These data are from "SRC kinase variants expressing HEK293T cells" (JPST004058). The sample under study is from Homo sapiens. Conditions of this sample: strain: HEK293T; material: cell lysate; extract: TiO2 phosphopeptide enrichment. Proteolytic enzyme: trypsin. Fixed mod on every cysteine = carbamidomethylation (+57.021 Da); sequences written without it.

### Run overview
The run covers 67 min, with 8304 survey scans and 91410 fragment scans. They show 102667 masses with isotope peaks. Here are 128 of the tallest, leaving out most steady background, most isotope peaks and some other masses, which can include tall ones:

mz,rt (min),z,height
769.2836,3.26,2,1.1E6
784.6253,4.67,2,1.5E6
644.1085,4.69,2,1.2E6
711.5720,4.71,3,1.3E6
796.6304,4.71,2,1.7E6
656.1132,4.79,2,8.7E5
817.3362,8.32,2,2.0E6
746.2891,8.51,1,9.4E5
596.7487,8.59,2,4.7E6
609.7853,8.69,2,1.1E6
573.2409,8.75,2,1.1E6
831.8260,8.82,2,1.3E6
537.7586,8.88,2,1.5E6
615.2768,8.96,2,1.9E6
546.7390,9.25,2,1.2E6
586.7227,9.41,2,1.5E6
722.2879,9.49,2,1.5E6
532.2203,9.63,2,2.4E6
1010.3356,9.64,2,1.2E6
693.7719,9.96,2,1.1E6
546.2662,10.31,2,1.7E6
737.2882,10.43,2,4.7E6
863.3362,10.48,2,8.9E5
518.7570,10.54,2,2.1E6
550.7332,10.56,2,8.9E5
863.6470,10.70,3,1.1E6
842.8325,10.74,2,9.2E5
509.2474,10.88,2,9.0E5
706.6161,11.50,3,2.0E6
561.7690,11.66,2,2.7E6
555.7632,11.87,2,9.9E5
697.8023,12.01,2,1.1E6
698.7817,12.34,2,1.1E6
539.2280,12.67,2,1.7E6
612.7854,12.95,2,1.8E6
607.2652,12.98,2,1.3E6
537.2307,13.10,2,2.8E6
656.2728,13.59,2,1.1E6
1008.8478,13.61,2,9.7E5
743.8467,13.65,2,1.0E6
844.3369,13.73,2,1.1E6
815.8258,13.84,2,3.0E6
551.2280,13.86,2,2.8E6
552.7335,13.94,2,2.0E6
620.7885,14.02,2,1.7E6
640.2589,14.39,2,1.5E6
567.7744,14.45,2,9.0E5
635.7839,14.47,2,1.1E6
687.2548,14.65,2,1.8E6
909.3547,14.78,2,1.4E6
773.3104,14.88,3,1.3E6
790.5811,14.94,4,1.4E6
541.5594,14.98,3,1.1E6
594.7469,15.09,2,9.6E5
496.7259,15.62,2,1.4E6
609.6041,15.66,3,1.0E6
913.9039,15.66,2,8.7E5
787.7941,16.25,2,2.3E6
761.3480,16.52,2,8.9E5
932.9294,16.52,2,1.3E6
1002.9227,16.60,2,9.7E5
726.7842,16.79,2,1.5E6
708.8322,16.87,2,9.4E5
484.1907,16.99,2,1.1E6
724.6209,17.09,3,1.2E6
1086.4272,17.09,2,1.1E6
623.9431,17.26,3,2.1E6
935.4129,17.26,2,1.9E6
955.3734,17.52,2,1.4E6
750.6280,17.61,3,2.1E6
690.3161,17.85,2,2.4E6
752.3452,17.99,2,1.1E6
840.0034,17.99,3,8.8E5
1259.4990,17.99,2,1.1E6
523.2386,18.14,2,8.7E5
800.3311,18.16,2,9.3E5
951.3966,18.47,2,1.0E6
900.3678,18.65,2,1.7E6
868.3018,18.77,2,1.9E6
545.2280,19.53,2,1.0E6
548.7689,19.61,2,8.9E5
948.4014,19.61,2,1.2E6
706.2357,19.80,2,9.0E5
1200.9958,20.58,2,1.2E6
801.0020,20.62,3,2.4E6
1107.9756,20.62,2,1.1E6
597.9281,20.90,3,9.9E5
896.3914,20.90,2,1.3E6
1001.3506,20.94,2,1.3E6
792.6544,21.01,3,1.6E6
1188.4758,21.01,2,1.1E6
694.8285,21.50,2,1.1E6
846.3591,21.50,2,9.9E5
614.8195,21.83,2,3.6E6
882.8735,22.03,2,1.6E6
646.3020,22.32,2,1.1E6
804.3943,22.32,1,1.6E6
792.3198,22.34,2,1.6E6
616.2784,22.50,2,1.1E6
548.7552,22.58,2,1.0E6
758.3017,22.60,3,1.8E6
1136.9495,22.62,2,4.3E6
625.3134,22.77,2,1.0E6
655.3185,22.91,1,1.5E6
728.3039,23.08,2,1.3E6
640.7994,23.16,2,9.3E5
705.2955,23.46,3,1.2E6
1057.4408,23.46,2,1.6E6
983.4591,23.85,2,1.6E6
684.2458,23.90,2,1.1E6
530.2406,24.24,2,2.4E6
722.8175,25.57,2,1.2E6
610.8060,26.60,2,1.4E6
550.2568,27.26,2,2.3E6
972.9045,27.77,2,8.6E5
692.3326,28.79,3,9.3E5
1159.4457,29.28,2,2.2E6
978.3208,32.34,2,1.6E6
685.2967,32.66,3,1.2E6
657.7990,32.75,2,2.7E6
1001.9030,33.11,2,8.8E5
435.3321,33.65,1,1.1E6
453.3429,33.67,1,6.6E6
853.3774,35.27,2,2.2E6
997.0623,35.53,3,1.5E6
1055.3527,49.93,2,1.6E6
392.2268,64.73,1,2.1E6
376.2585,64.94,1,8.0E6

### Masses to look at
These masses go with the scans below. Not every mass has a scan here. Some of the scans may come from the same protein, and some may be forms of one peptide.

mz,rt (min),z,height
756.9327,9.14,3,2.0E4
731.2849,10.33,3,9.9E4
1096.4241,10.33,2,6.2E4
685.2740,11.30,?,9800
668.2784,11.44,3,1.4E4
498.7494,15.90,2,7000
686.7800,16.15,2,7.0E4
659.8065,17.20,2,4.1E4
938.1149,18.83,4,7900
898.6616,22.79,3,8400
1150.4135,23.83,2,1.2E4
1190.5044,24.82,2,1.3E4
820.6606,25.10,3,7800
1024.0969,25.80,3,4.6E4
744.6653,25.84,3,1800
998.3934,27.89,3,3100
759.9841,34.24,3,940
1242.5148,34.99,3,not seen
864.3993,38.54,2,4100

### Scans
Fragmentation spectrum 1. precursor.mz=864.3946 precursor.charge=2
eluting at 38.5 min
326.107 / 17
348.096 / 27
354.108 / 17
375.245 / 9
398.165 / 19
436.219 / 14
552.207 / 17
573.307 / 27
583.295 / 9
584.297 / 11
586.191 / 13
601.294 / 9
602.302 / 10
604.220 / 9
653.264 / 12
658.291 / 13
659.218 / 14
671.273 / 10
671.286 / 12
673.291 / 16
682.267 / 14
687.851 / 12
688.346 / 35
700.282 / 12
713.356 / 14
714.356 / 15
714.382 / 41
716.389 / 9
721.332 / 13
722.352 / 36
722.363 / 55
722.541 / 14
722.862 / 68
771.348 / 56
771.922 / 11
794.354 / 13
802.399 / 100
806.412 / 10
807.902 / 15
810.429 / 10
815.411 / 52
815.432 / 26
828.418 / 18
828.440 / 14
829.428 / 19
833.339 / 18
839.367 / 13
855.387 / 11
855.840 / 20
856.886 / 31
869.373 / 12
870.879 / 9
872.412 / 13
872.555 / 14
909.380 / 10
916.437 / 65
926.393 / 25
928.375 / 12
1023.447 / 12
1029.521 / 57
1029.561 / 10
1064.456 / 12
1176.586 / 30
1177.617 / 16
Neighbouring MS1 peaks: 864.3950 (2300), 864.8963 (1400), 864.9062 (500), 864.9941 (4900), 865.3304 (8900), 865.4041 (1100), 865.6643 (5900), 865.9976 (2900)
Matched peaks:
  802.399 y7
  916.437 y8
  1029.521 y9
  1176.586 y10
  687.851 y12^2
  771.348 y13^2
  354.108 b3
  552.207 b5
  926.393 b8
  1023.447 b9
  722.363 y13-98^2
  601.294 b6-98
  714.382 b7-98
  794.354 b7-18
  828.418 b8-98
  909.380 b8-17
  326.107 a3
  815.411 precursor-98^2
  855.387 precursor-18^2
  573.307 PTFLN internal
  722.862 y13-98^2 iso1
  829.428 b8-98 iso1
Candidate sequences: {"SVS[Phospho]PTFLNPSDENLK": "98%"}
Source protein: A-kinase anchor protein 11 (AKAP11, Q9UKA4)

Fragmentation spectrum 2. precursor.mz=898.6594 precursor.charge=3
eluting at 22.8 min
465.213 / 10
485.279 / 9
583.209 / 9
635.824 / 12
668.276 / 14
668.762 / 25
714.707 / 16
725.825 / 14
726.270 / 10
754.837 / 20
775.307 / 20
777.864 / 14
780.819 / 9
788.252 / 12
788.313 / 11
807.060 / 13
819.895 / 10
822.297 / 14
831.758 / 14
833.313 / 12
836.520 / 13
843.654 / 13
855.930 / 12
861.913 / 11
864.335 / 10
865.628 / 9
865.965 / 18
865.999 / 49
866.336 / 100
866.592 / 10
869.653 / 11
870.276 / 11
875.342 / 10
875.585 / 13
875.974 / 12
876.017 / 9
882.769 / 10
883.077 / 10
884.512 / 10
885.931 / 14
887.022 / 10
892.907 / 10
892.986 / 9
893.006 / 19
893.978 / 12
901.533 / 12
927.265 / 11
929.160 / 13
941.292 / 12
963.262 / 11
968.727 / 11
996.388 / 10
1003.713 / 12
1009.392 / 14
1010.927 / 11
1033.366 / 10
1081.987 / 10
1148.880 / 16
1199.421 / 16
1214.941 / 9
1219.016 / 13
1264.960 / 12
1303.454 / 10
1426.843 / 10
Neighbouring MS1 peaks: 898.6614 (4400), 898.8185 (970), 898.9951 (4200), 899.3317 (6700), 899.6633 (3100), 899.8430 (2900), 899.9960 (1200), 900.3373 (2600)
Matched peaks:
  465.213 y4
  1033.366 y17^2
  1303.454 y22-17^2
  865.999 precursor-98^3
  892.986 precursor-17^3
  866.336 precursor-98^3 iso1
Candidate sequences: {"APETDDSFSDVDCHS[Phospho]NQEDTGCK": "30%", "APETDDS[Phospho]FSDVDCHSNQEDTGCK": "15%", "APETDDSFS[Phospho]DVDCHSNQEDTGCK": "10%"}
The site of the modification is ambiguous.
Source protein: Protein PMS2CL (PMS2CL, Q68D20), if the peptide is right

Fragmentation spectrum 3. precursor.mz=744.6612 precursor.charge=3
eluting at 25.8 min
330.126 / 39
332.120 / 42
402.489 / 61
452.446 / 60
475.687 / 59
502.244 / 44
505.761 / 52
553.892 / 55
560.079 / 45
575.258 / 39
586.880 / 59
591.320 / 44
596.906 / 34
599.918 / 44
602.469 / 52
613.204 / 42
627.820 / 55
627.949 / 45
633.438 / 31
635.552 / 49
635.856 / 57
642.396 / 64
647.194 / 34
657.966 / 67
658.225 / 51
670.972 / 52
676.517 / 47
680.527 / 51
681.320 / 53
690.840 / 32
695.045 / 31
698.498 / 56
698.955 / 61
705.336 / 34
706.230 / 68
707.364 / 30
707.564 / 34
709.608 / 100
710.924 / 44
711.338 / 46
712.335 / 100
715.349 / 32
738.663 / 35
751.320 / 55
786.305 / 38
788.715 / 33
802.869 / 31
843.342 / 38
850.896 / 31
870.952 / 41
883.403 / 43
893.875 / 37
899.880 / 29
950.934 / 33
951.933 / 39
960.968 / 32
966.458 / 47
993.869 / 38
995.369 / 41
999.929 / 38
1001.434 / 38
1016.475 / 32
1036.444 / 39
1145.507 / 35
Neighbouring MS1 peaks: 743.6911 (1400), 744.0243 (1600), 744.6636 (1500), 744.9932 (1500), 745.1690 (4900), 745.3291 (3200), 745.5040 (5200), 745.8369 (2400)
Matched peaks:
  843.342 y7
  950.934 y16^2
  899.880 b15^2
  999.929 b17^2
  966.458 y17-98^2
  751.320 b13-17^2
  850.896 b15-98^2
  738.663 precursor-18^3
Candidate sequences: {"MAEELKPMDTDKES[Phospho]IAESK": "70%", "MAEELKPMDT[Phospho]DKESIAESK": "15%"}
The site of the modification is ambiguous.
Source protein: Protein O-GlcNAcase (OGA, O60502)

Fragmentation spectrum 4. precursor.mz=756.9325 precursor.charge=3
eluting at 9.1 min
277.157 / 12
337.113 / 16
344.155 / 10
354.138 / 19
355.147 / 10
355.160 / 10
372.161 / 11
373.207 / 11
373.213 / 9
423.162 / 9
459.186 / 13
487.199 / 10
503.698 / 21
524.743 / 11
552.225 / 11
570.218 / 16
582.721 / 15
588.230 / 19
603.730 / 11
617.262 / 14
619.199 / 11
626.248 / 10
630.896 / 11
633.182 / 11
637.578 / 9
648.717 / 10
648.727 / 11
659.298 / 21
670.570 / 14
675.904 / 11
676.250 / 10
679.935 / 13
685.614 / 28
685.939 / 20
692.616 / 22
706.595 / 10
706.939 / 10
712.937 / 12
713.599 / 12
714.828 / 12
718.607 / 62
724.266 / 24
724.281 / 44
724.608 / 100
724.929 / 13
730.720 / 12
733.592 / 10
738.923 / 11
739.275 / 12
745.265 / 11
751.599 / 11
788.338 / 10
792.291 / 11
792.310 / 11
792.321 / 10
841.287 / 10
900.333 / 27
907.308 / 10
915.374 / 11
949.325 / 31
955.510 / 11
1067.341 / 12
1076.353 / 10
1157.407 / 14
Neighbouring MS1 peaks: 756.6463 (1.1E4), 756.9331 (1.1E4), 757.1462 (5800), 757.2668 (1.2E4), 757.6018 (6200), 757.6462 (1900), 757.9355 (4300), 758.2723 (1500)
Matched peaks:
  373.207 y3
  659.298 y6
  788.338 y7
  1157.407 y10
  841.287 y15^2
  949.325 y17^2
  675.904 y18^3
  459.186 b4
  588.230 b5
  487.199 y9-17^2
  792.291 y15-98^2
  900.333 y17-98^2
  354.138 b3-18
  570.218 b5-18
  648.727 b12-98^2
  344.155 a3
  724.266 precursor-98^3
Candidate sequences: {"ENQSEGKGS[Phospho]DS[Phospho]DSEGDNPEK": "45%", "ENQSEGKGS[Phospho]DSDS[Phospho]EGDNPEK": "30%", "ENQSEGKGSDS[Phospho]DS[Phospho]EGDNPEK": "15%"}
The site of the modification is ambiguous.
Source protein: Vacuolar protein sorting-associated protein 4A (VPS4A, Q9UN37)

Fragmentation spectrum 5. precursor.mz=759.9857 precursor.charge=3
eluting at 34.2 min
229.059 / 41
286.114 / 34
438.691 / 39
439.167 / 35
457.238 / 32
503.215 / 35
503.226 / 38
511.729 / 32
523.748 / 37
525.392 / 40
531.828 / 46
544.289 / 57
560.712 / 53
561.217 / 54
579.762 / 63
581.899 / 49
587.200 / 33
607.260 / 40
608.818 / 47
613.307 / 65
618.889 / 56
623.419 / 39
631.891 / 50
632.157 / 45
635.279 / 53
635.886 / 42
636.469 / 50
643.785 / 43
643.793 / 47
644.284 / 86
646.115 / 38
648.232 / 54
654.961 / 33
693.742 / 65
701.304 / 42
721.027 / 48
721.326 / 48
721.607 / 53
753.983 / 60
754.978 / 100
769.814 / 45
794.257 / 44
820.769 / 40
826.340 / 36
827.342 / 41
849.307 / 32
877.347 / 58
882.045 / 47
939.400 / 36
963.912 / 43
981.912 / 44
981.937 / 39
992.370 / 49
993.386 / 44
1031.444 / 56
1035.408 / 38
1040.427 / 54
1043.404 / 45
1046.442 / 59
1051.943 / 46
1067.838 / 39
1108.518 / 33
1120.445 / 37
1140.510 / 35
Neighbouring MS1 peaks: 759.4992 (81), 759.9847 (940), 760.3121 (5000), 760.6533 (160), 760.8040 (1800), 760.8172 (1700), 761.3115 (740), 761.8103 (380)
Matched peaks:
  877.347 y7
  992.370 y8
  1120.445 y9
  560.712 y9^2
  579.762 b10^2
  643.793 b11^2
  701.304 b12^2
  511.729 y9-98^2
  1140.510 b10-18
  635.279 b11-17^2
  1043.404 b18-18^2
  753.983 precursor-18^3
  561.217 y9^2 iso1
Candidate sequences: {"SLSEIHS[Phospho]PNIQDSS[Phospho]FDSVR": "20%", "SLSEIHS[Phospho]PNIQDSSFDS[Phospho]VR": "15%", "S[Phospho]LSEIHSPNIQDSS[Phospho]FDSVR": "5%", "S[Phospho]LSEIHSPNIQDSSFDS[Phospho]VR": "5%"}
The site of the modification is ambiguous.
Source protein: Shugoshin 2 (SGO2, Q562F6), if the peptide is right

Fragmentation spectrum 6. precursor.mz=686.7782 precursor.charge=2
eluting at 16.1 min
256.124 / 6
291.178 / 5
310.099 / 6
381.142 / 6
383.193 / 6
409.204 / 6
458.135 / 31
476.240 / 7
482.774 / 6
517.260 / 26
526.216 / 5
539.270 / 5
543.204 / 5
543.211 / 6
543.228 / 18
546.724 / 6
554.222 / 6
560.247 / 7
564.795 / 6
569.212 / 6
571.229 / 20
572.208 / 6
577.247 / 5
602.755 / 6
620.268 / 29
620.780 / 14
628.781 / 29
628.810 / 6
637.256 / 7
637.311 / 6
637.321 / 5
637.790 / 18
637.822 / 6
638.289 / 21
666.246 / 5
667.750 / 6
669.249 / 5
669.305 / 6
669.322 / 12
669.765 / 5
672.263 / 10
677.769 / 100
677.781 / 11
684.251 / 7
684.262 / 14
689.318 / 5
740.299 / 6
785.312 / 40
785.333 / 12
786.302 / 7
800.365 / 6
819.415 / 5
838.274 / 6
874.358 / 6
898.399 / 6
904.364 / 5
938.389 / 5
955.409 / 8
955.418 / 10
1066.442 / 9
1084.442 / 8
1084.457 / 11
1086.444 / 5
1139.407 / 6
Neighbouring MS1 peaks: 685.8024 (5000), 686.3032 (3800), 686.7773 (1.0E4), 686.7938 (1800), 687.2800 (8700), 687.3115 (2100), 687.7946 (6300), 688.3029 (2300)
Matched peaks:
  517.260 y5
  684.262 y6
  785.312 y7
  898.399 y8
  955.409 y9
  1084.457 y10
  1139.407 b10
  666.246 y6-18
  938.389 y9-17
  1066.442 y10-18
  458.135 b4-17
  571.229 b5-17
  672.263 b6-17
  838.274 b7-18
  637.790 precursor-98^2
  677.769 precursor-18^2
  638.289 precursor-98^2 iso1
Candidate sequences: {"QCEGITS[Phospho]PEGSK": "98%"}
Source protein: Protein phosphatase methylesterase 1 (PPME1, Q9Y570)

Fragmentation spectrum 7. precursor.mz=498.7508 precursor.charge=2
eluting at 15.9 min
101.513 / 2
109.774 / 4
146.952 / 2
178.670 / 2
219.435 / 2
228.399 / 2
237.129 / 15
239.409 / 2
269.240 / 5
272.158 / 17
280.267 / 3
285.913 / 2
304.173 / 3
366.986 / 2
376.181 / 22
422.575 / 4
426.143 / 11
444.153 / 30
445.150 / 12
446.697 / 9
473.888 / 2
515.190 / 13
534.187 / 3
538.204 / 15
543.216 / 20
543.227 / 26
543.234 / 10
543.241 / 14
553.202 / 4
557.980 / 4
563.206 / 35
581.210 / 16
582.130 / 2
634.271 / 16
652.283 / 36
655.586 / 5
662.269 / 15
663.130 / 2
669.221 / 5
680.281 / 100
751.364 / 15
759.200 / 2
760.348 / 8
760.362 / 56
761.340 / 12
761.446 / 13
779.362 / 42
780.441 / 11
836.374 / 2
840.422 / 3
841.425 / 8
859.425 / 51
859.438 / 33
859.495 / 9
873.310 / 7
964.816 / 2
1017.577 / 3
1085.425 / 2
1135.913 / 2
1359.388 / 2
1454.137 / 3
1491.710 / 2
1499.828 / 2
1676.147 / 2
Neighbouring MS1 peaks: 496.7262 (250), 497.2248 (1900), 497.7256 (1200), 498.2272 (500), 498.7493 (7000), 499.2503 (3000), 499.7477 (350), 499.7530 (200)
Matched peaks:
  760.362 y6
  859.438 y7
  581.210 b4
  680.281 b5
  779.362 b6
  841.425 y7-18
  563.206 b4-18
  662.269 b5-18
  761.340 b6-18
  652.283 a5
  426.143 VTY[Phospho]-18 internal
  444.153 VTY[Phospho] internal
Candidate sequences: {"HVTY[Phospho]VVAK": "95%"}
Source protein: pre-rRNA 2'-O-ribose RNA methyltransferase FTSJ3 (FTSJ3, Q8IY81)

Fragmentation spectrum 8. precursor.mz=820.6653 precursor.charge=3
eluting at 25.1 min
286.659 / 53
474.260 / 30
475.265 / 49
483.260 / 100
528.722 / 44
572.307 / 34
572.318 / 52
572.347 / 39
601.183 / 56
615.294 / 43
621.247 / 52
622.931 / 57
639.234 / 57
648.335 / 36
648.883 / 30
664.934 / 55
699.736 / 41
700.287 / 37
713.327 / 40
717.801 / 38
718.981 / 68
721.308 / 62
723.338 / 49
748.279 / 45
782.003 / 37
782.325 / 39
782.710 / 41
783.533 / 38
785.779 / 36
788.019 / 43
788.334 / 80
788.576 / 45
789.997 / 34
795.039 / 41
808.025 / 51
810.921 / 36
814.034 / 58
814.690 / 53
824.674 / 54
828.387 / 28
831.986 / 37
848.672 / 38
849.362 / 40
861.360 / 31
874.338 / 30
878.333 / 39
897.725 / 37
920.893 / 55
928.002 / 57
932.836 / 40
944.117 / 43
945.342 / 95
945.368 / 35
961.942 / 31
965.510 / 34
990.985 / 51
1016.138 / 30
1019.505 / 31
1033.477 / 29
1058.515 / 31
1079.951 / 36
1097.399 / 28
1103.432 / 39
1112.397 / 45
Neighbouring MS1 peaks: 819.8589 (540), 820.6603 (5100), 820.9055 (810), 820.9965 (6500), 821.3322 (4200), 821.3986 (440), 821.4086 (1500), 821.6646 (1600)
Matched peaks: no assignments
Candidate sequences: no confident match

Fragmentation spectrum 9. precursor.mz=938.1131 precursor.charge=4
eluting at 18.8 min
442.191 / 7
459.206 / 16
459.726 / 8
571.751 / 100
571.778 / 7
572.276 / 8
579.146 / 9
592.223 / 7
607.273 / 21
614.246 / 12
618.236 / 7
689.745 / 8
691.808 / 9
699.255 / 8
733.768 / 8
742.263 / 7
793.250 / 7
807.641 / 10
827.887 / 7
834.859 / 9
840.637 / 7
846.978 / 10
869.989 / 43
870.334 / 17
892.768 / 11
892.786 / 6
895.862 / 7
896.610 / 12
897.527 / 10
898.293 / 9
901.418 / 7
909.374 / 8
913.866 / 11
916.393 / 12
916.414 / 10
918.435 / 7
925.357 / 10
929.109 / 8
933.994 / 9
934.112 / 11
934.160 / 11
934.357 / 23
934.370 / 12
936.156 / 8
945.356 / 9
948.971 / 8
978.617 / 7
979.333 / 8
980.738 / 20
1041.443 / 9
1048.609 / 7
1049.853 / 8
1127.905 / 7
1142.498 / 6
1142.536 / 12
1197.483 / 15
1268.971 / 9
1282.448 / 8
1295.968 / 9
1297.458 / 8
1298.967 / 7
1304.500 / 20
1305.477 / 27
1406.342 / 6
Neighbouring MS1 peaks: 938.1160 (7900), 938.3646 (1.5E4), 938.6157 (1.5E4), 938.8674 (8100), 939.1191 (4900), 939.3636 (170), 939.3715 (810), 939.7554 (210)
Matched peaks:
  916.393 y7
  1142.498 y9
  571.751 y9^2
  607.273 y10^2
  1041.443 y18^2
  898.293 b7
  592.223 b10^2
  1268.971 b23^2
  1304.500 b24^2
  869.989 b24^3
  945.356 b26^3
  793.250 b6-18
  699.255 b13-17^2
  742.263 b14-18^2
  1295.968 b24-17^2
Candidate sequences: {"QRS[Phospho]DDESPSTSSGSS[Phospho]DADQRDPAAPEPEEQEER": "5%", "QRSDDES[Phospho]PSTSSGSS[Phospho]DADQRDPAAPEPEEQEER": "5%", "QRS[Phospho]DDESPSTSSGS[Phospho]SDADQRDPAAPEPEEQEER": "5%", "QRS[Phospho]DDESPSTS[Phospho]SGSSDADQRDPAAPEPEEQEER": "5%"}
The site of the modification is ambiguous.
Source protein: Ubiquitin-conjugating enzyme E2 E3 (UBE2E3, Q969T4), if the peptide is right

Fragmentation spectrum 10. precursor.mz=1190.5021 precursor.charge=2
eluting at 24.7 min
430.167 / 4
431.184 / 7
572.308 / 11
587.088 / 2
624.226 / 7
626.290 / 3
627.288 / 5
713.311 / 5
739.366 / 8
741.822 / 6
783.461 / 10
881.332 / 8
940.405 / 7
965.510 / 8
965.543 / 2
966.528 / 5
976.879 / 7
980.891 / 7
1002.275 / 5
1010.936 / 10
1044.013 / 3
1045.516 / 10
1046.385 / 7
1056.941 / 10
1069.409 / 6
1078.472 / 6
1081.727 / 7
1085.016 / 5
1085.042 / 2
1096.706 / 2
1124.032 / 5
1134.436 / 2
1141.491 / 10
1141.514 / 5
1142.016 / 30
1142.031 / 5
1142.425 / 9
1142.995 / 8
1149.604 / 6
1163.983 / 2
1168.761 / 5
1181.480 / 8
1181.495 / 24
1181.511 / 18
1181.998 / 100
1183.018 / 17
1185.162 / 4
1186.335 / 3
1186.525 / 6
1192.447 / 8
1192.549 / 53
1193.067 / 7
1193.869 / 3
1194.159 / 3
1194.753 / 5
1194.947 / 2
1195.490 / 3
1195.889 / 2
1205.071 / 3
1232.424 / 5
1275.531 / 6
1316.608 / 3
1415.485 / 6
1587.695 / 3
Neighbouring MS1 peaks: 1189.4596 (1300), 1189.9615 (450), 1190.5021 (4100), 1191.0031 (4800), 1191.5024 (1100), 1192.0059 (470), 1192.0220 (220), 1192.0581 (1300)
Matched peaks:
  572.308 y6
  965.510 y10
  1149.604 y12
  1316.608 y13
  430.167 b3
  626.290 b5
  713.311 b6
  1415.485 b12
  741.822 y15-18^2
  1046.385 b9-18
  1010.936 b20-98^2
  1141.514 precursor-98^2
  1181.495 precursor-18^2
  1181.998 precursor-17^2
Candidate sequences: {"EHYPVSS[Phospho]PSS[Phospho]PSPPAQPGGVSR": "30%", "EHYPVSSPS[Phospho]S[Phospho]PSPPAQPGGVSR": "15%", "EHYPVSS[Phospho]PS[Phospho]SPSPPAQPGGVSR": "10%", "EHYPVS[Phospho]SPSS[Phospho]PSPPAQPGGVSR": "10%"}
The site of the modification is ambiguous.
Source protein: Ankyrin repeat domain-containing protein 17 (ANKRD17, O75179), if the peptide is right

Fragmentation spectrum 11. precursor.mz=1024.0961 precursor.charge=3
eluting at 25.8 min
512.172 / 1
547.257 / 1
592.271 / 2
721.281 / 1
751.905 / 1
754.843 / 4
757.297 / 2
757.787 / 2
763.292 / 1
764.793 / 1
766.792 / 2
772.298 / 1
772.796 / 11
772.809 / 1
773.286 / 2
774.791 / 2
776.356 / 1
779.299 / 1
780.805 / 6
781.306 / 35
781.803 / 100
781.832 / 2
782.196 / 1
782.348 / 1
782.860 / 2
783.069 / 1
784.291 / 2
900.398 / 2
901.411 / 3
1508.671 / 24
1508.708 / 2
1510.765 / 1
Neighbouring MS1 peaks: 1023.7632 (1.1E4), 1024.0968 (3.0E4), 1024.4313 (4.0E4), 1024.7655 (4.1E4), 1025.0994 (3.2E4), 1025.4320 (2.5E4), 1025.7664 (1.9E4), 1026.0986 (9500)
Matched peaks: no assignments
Candidate sequences: no confident match

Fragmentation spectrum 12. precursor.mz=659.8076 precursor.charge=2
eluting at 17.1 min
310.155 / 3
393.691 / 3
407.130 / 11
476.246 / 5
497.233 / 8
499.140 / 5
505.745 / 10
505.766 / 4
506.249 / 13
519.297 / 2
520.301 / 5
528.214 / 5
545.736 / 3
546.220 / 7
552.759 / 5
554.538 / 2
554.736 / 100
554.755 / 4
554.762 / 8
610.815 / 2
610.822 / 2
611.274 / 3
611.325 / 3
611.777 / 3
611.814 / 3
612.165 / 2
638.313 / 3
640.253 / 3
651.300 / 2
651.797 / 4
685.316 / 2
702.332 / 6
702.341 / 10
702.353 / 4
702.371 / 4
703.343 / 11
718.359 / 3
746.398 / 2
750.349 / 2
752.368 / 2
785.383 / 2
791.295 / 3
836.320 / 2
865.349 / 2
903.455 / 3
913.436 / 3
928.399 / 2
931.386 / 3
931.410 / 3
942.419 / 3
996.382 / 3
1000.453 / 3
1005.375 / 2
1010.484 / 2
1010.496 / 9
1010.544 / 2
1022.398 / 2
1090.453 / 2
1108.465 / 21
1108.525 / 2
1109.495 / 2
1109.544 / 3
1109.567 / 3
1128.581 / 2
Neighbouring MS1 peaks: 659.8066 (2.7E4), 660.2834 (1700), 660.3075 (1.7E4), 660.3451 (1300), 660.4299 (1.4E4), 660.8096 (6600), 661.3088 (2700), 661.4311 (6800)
Matched peaks:
  651.300 y5
  497.233 b4
  611.274 b5
Candidate sequences: {"SYVFNGDFVDR": "35%"}
Source protein: Serine/threonine-protein phosphatase with EF-hands 2 (PPEF2, O14830), if the peptide is right

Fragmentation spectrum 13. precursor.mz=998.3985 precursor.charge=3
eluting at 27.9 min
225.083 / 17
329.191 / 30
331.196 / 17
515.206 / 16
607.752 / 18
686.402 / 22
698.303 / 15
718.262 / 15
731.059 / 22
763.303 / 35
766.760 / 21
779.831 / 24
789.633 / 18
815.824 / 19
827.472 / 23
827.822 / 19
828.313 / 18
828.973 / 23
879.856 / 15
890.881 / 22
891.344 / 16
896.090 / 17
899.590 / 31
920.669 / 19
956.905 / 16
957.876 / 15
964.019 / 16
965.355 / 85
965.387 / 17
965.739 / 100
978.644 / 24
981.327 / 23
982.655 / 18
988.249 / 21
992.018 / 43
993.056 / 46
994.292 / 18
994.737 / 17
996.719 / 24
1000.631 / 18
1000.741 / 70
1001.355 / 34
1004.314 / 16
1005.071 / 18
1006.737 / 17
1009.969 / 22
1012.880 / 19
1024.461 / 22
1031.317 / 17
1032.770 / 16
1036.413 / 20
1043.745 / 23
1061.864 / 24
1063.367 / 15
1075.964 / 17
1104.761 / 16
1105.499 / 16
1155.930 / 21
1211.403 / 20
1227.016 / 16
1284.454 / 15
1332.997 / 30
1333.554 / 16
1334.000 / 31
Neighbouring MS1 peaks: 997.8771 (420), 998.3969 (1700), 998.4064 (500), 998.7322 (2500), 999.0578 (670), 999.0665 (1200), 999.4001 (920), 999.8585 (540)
Matched peaks: no assignments
Candidate sequences: no confident match

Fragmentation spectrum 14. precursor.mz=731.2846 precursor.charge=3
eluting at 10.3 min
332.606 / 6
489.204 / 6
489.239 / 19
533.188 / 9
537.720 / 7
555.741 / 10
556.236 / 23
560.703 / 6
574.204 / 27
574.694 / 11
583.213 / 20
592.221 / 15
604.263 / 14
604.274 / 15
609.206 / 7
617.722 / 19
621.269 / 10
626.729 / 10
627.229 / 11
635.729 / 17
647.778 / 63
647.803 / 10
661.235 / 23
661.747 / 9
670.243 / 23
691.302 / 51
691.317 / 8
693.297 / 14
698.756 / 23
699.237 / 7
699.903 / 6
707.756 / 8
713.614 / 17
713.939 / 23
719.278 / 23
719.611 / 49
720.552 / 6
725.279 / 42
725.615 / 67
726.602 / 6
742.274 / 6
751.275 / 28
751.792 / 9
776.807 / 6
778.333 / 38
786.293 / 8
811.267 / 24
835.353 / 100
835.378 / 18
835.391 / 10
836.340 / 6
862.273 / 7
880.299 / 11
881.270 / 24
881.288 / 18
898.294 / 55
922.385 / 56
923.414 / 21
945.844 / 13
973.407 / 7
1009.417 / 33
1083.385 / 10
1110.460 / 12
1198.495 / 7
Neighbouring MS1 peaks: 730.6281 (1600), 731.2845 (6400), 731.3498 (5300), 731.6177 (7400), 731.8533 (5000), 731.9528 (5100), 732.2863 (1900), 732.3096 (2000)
Matched peaks:
  489.239 y4
  604.263 y5
  691.302 y6
  778.333 y7
  835.353 y8
  922.385 y9
  1009.417 y10
  1110.460 y11
  555.741 y11^2
  647.778 y13^2
  811.267 b6
  898.294 b7
  592.221 b10^2
  635.729 b11^2
  707.756 b13^2
  751.275 b14^2
  945.844 y18-17^2
  332.606 b5-18^2
  880.299 b7-18
  881.270 b7-17
  533.188 b9-17^2
  583.213 b10-18^2
  626.729 b11-18^2
  627.229 b11-17^2
  670.243 b12-18^2
  698.756 b13-18^2
  699.237 b13-17^2
  742.274 b14-18^2
  786.293 b15-17^2
  725.279 precursor-18^3
  725.615 precursor-17^3
Candidate sequences: {"QRS[Phospho]DDESPSTSSGSSDADQR": "85%", "QRSDDES[Phospho]PSTSSGSSDADQR": "10%"}
The site of the modification is ambiguous.
Source protein: Ubiquitin-conjugating enzyme E2 E3 (UBE2E3, Q969T4)

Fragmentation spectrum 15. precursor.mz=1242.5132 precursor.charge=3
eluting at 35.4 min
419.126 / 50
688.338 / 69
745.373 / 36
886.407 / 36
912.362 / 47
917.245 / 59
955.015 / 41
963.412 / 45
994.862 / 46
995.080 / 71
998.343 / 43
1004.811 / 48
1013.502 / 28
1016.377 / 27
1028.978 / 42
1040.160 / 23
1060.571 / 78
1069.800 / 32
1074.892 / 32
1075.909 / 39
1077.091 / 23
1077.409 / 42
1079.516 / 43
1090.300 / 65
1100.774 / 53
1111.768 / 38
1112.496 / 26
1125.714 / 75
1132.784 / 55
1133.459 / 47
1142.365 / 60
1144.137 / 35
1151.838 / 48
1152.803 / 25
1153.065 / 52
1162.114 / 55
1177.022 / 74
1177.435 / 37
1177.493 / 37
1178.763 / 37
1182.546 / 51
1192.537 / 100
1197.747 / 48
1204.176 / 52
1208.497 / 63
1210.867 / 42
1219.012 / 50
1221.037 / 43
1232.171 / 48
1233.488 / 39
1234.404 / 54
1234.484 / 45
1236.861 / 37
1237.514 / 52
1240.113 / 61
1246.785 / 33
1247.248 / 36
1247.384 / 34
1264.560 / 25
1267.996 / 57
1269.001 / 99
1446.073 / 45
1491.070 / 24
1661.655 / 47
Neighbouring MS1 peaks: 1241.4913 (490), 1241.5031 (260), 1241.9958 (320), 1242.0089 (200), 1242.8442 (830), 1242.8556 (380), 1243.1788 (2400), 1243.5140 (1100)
Matched peaks:
  688.338 y12^2
  1177.493 y20^2
  1221.037 y21^2
  1491.070 y25^2
  1132.784 y29^3
  745.373 b7
  912.362 b8
  1074.892 b18^2
  1267.996 b22^2
  1446.073 b25^2
  1219.012 b22-98^2
Candidate sequences: {"ESIAESKS[Phospho]PEM[Oxidation]SMQEDCISDIAPMQTDEQTNK": "30%", "ESIAESKS[Phospho]PEMSM[Oxidation]QEDCISDIAPMQTDEQTNK": "25%", "ESIAESKS[Phospho]PEMSMQEDCISDIAPM[Oxidation]QTDEQTNK": "10%", "ESIAES[Phospho]KSPEM[Oxidation]SMQEDCISDIAPMQTDEQTNK": "5%"}
The site of the modification is ambiguous.
Source protein: Protein O-GlcNAcase (OGA, O60502), if the peptide is right

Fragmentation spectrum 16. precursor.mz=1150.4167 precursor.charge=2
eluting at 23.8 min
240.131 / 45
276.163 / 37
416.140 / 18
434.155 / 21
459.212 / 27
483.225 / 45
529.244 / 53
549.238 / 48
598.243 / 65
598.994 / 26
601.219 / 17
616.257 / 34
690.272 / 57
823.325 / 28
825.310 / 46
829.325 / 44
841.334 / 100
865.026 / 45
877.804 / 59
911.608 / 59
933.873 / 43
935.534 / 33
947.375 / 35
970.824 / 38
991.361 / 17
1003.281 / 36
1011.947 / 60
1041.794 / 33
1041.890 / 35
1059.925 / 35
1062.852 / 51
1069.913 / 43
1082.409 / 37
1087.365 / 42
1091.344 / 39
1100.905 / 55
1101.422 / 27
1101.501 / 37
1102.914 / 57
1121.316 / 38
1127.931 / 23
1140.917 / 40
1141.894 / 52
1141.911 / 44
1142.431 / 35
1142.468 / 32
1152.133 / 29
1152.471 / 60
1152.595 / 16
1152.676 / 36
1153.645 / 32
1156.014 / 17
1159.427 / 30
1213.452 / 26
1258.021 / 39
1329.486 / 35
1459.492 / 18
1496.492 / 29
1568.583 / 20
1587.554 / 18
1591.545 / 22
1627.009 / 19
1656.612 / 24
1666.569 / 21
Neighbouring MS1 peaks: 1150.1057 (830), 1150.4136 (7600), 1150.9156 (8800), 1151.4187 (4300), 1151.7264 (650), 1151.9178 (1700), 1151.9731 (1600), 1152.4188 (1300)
Matched peaks:
  1666.569 y14
  434.155 b5
  1087.365 b11
  1459.492 b15
  823.325 y6-18
  1082.409 y8-17
  598.243 y10-18^2
  1591.545 y13-18
  1568.583 y14-98
  416.140 b5-18
  616.257 b7-18
  1101.422 precursor-98^2
  1141.894 precursor-17^2
Candidate sequences: {"GSDSSLSGNS[Phospho]DGGEEFCEEEK": "60%"}
Source protein: Serum response factor-binding protein 1 (SRFBP1, Q8NEF9), if the peptide is right

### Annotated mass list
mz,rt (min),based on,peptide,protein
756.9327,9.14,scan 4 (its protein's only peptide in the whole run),ENQSEGKGS[Phospho]DS[Phospho]DSEGDNPEK (site uncertain),VPS4A (rests on one peptide)
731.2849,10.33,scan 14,QRS[Phospho]DDESPSTSSGSSDADQR (site uncertain),UBE2E3
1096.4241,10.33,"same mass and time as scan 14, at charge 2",QRS[Phospho]DDESPSTSSGSSDADQR (site uncertain),UBE2E3
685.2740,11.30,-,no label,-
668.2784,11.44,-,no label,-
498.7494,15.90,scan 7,HVTY[Phospho]VVAK,FTSJ3
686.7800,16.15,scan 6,QCEGITS[Phospho]PEGSK,PPME1
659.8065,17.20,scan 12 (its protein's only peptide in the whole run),SYVFNGDFVDR (only a guess),"PPEF2, if the peptide is right (rests on one peptide)"
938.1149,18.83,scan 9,QRS[Phospho]DDESPSTSSGSS[Phospho]DADQRDPAAPEPEEQEER (only a guess),"UBE2E3, if the peptide is right"
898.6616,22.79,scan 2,APETDDSFSDVDCHS[Phospho]NQEDTGCK (only a guess),"PMS2CL, if the peptide is right"
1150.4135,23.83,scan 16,GSDSSLSGNS[Phospho]DGGEEFCEEEK (uncertain),"SRFBP1, if the peptide is right"
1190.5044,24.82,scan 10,EHYPVSS[Phospho]PSS[Phospho]PSPPAQPGGVSR (only a guess),"ANKRD17, if the peptide is right"
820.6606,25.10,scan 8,no label,-
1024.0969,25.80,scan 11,no label,-
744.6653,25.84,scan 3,MAEELKPMDTDKES[Phospho]IAESK (site uncertain),OGA
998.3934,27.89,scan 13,no label,-
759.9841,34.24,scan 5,SLSEIHS[Phospho]PNIQDSS[Phospho]FDSVR (only a guess),"SGO2, if the peptide is right"
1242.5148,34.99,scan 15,ESIAESKS[Phospho]PEM[Oxidation]SMQEDCISDIAPMQTDEQTNK (only a guess),"OGA, if the peptide is right"
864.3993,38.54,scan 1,SVS[Phospho]PTFLNPSDENLK,AKAP11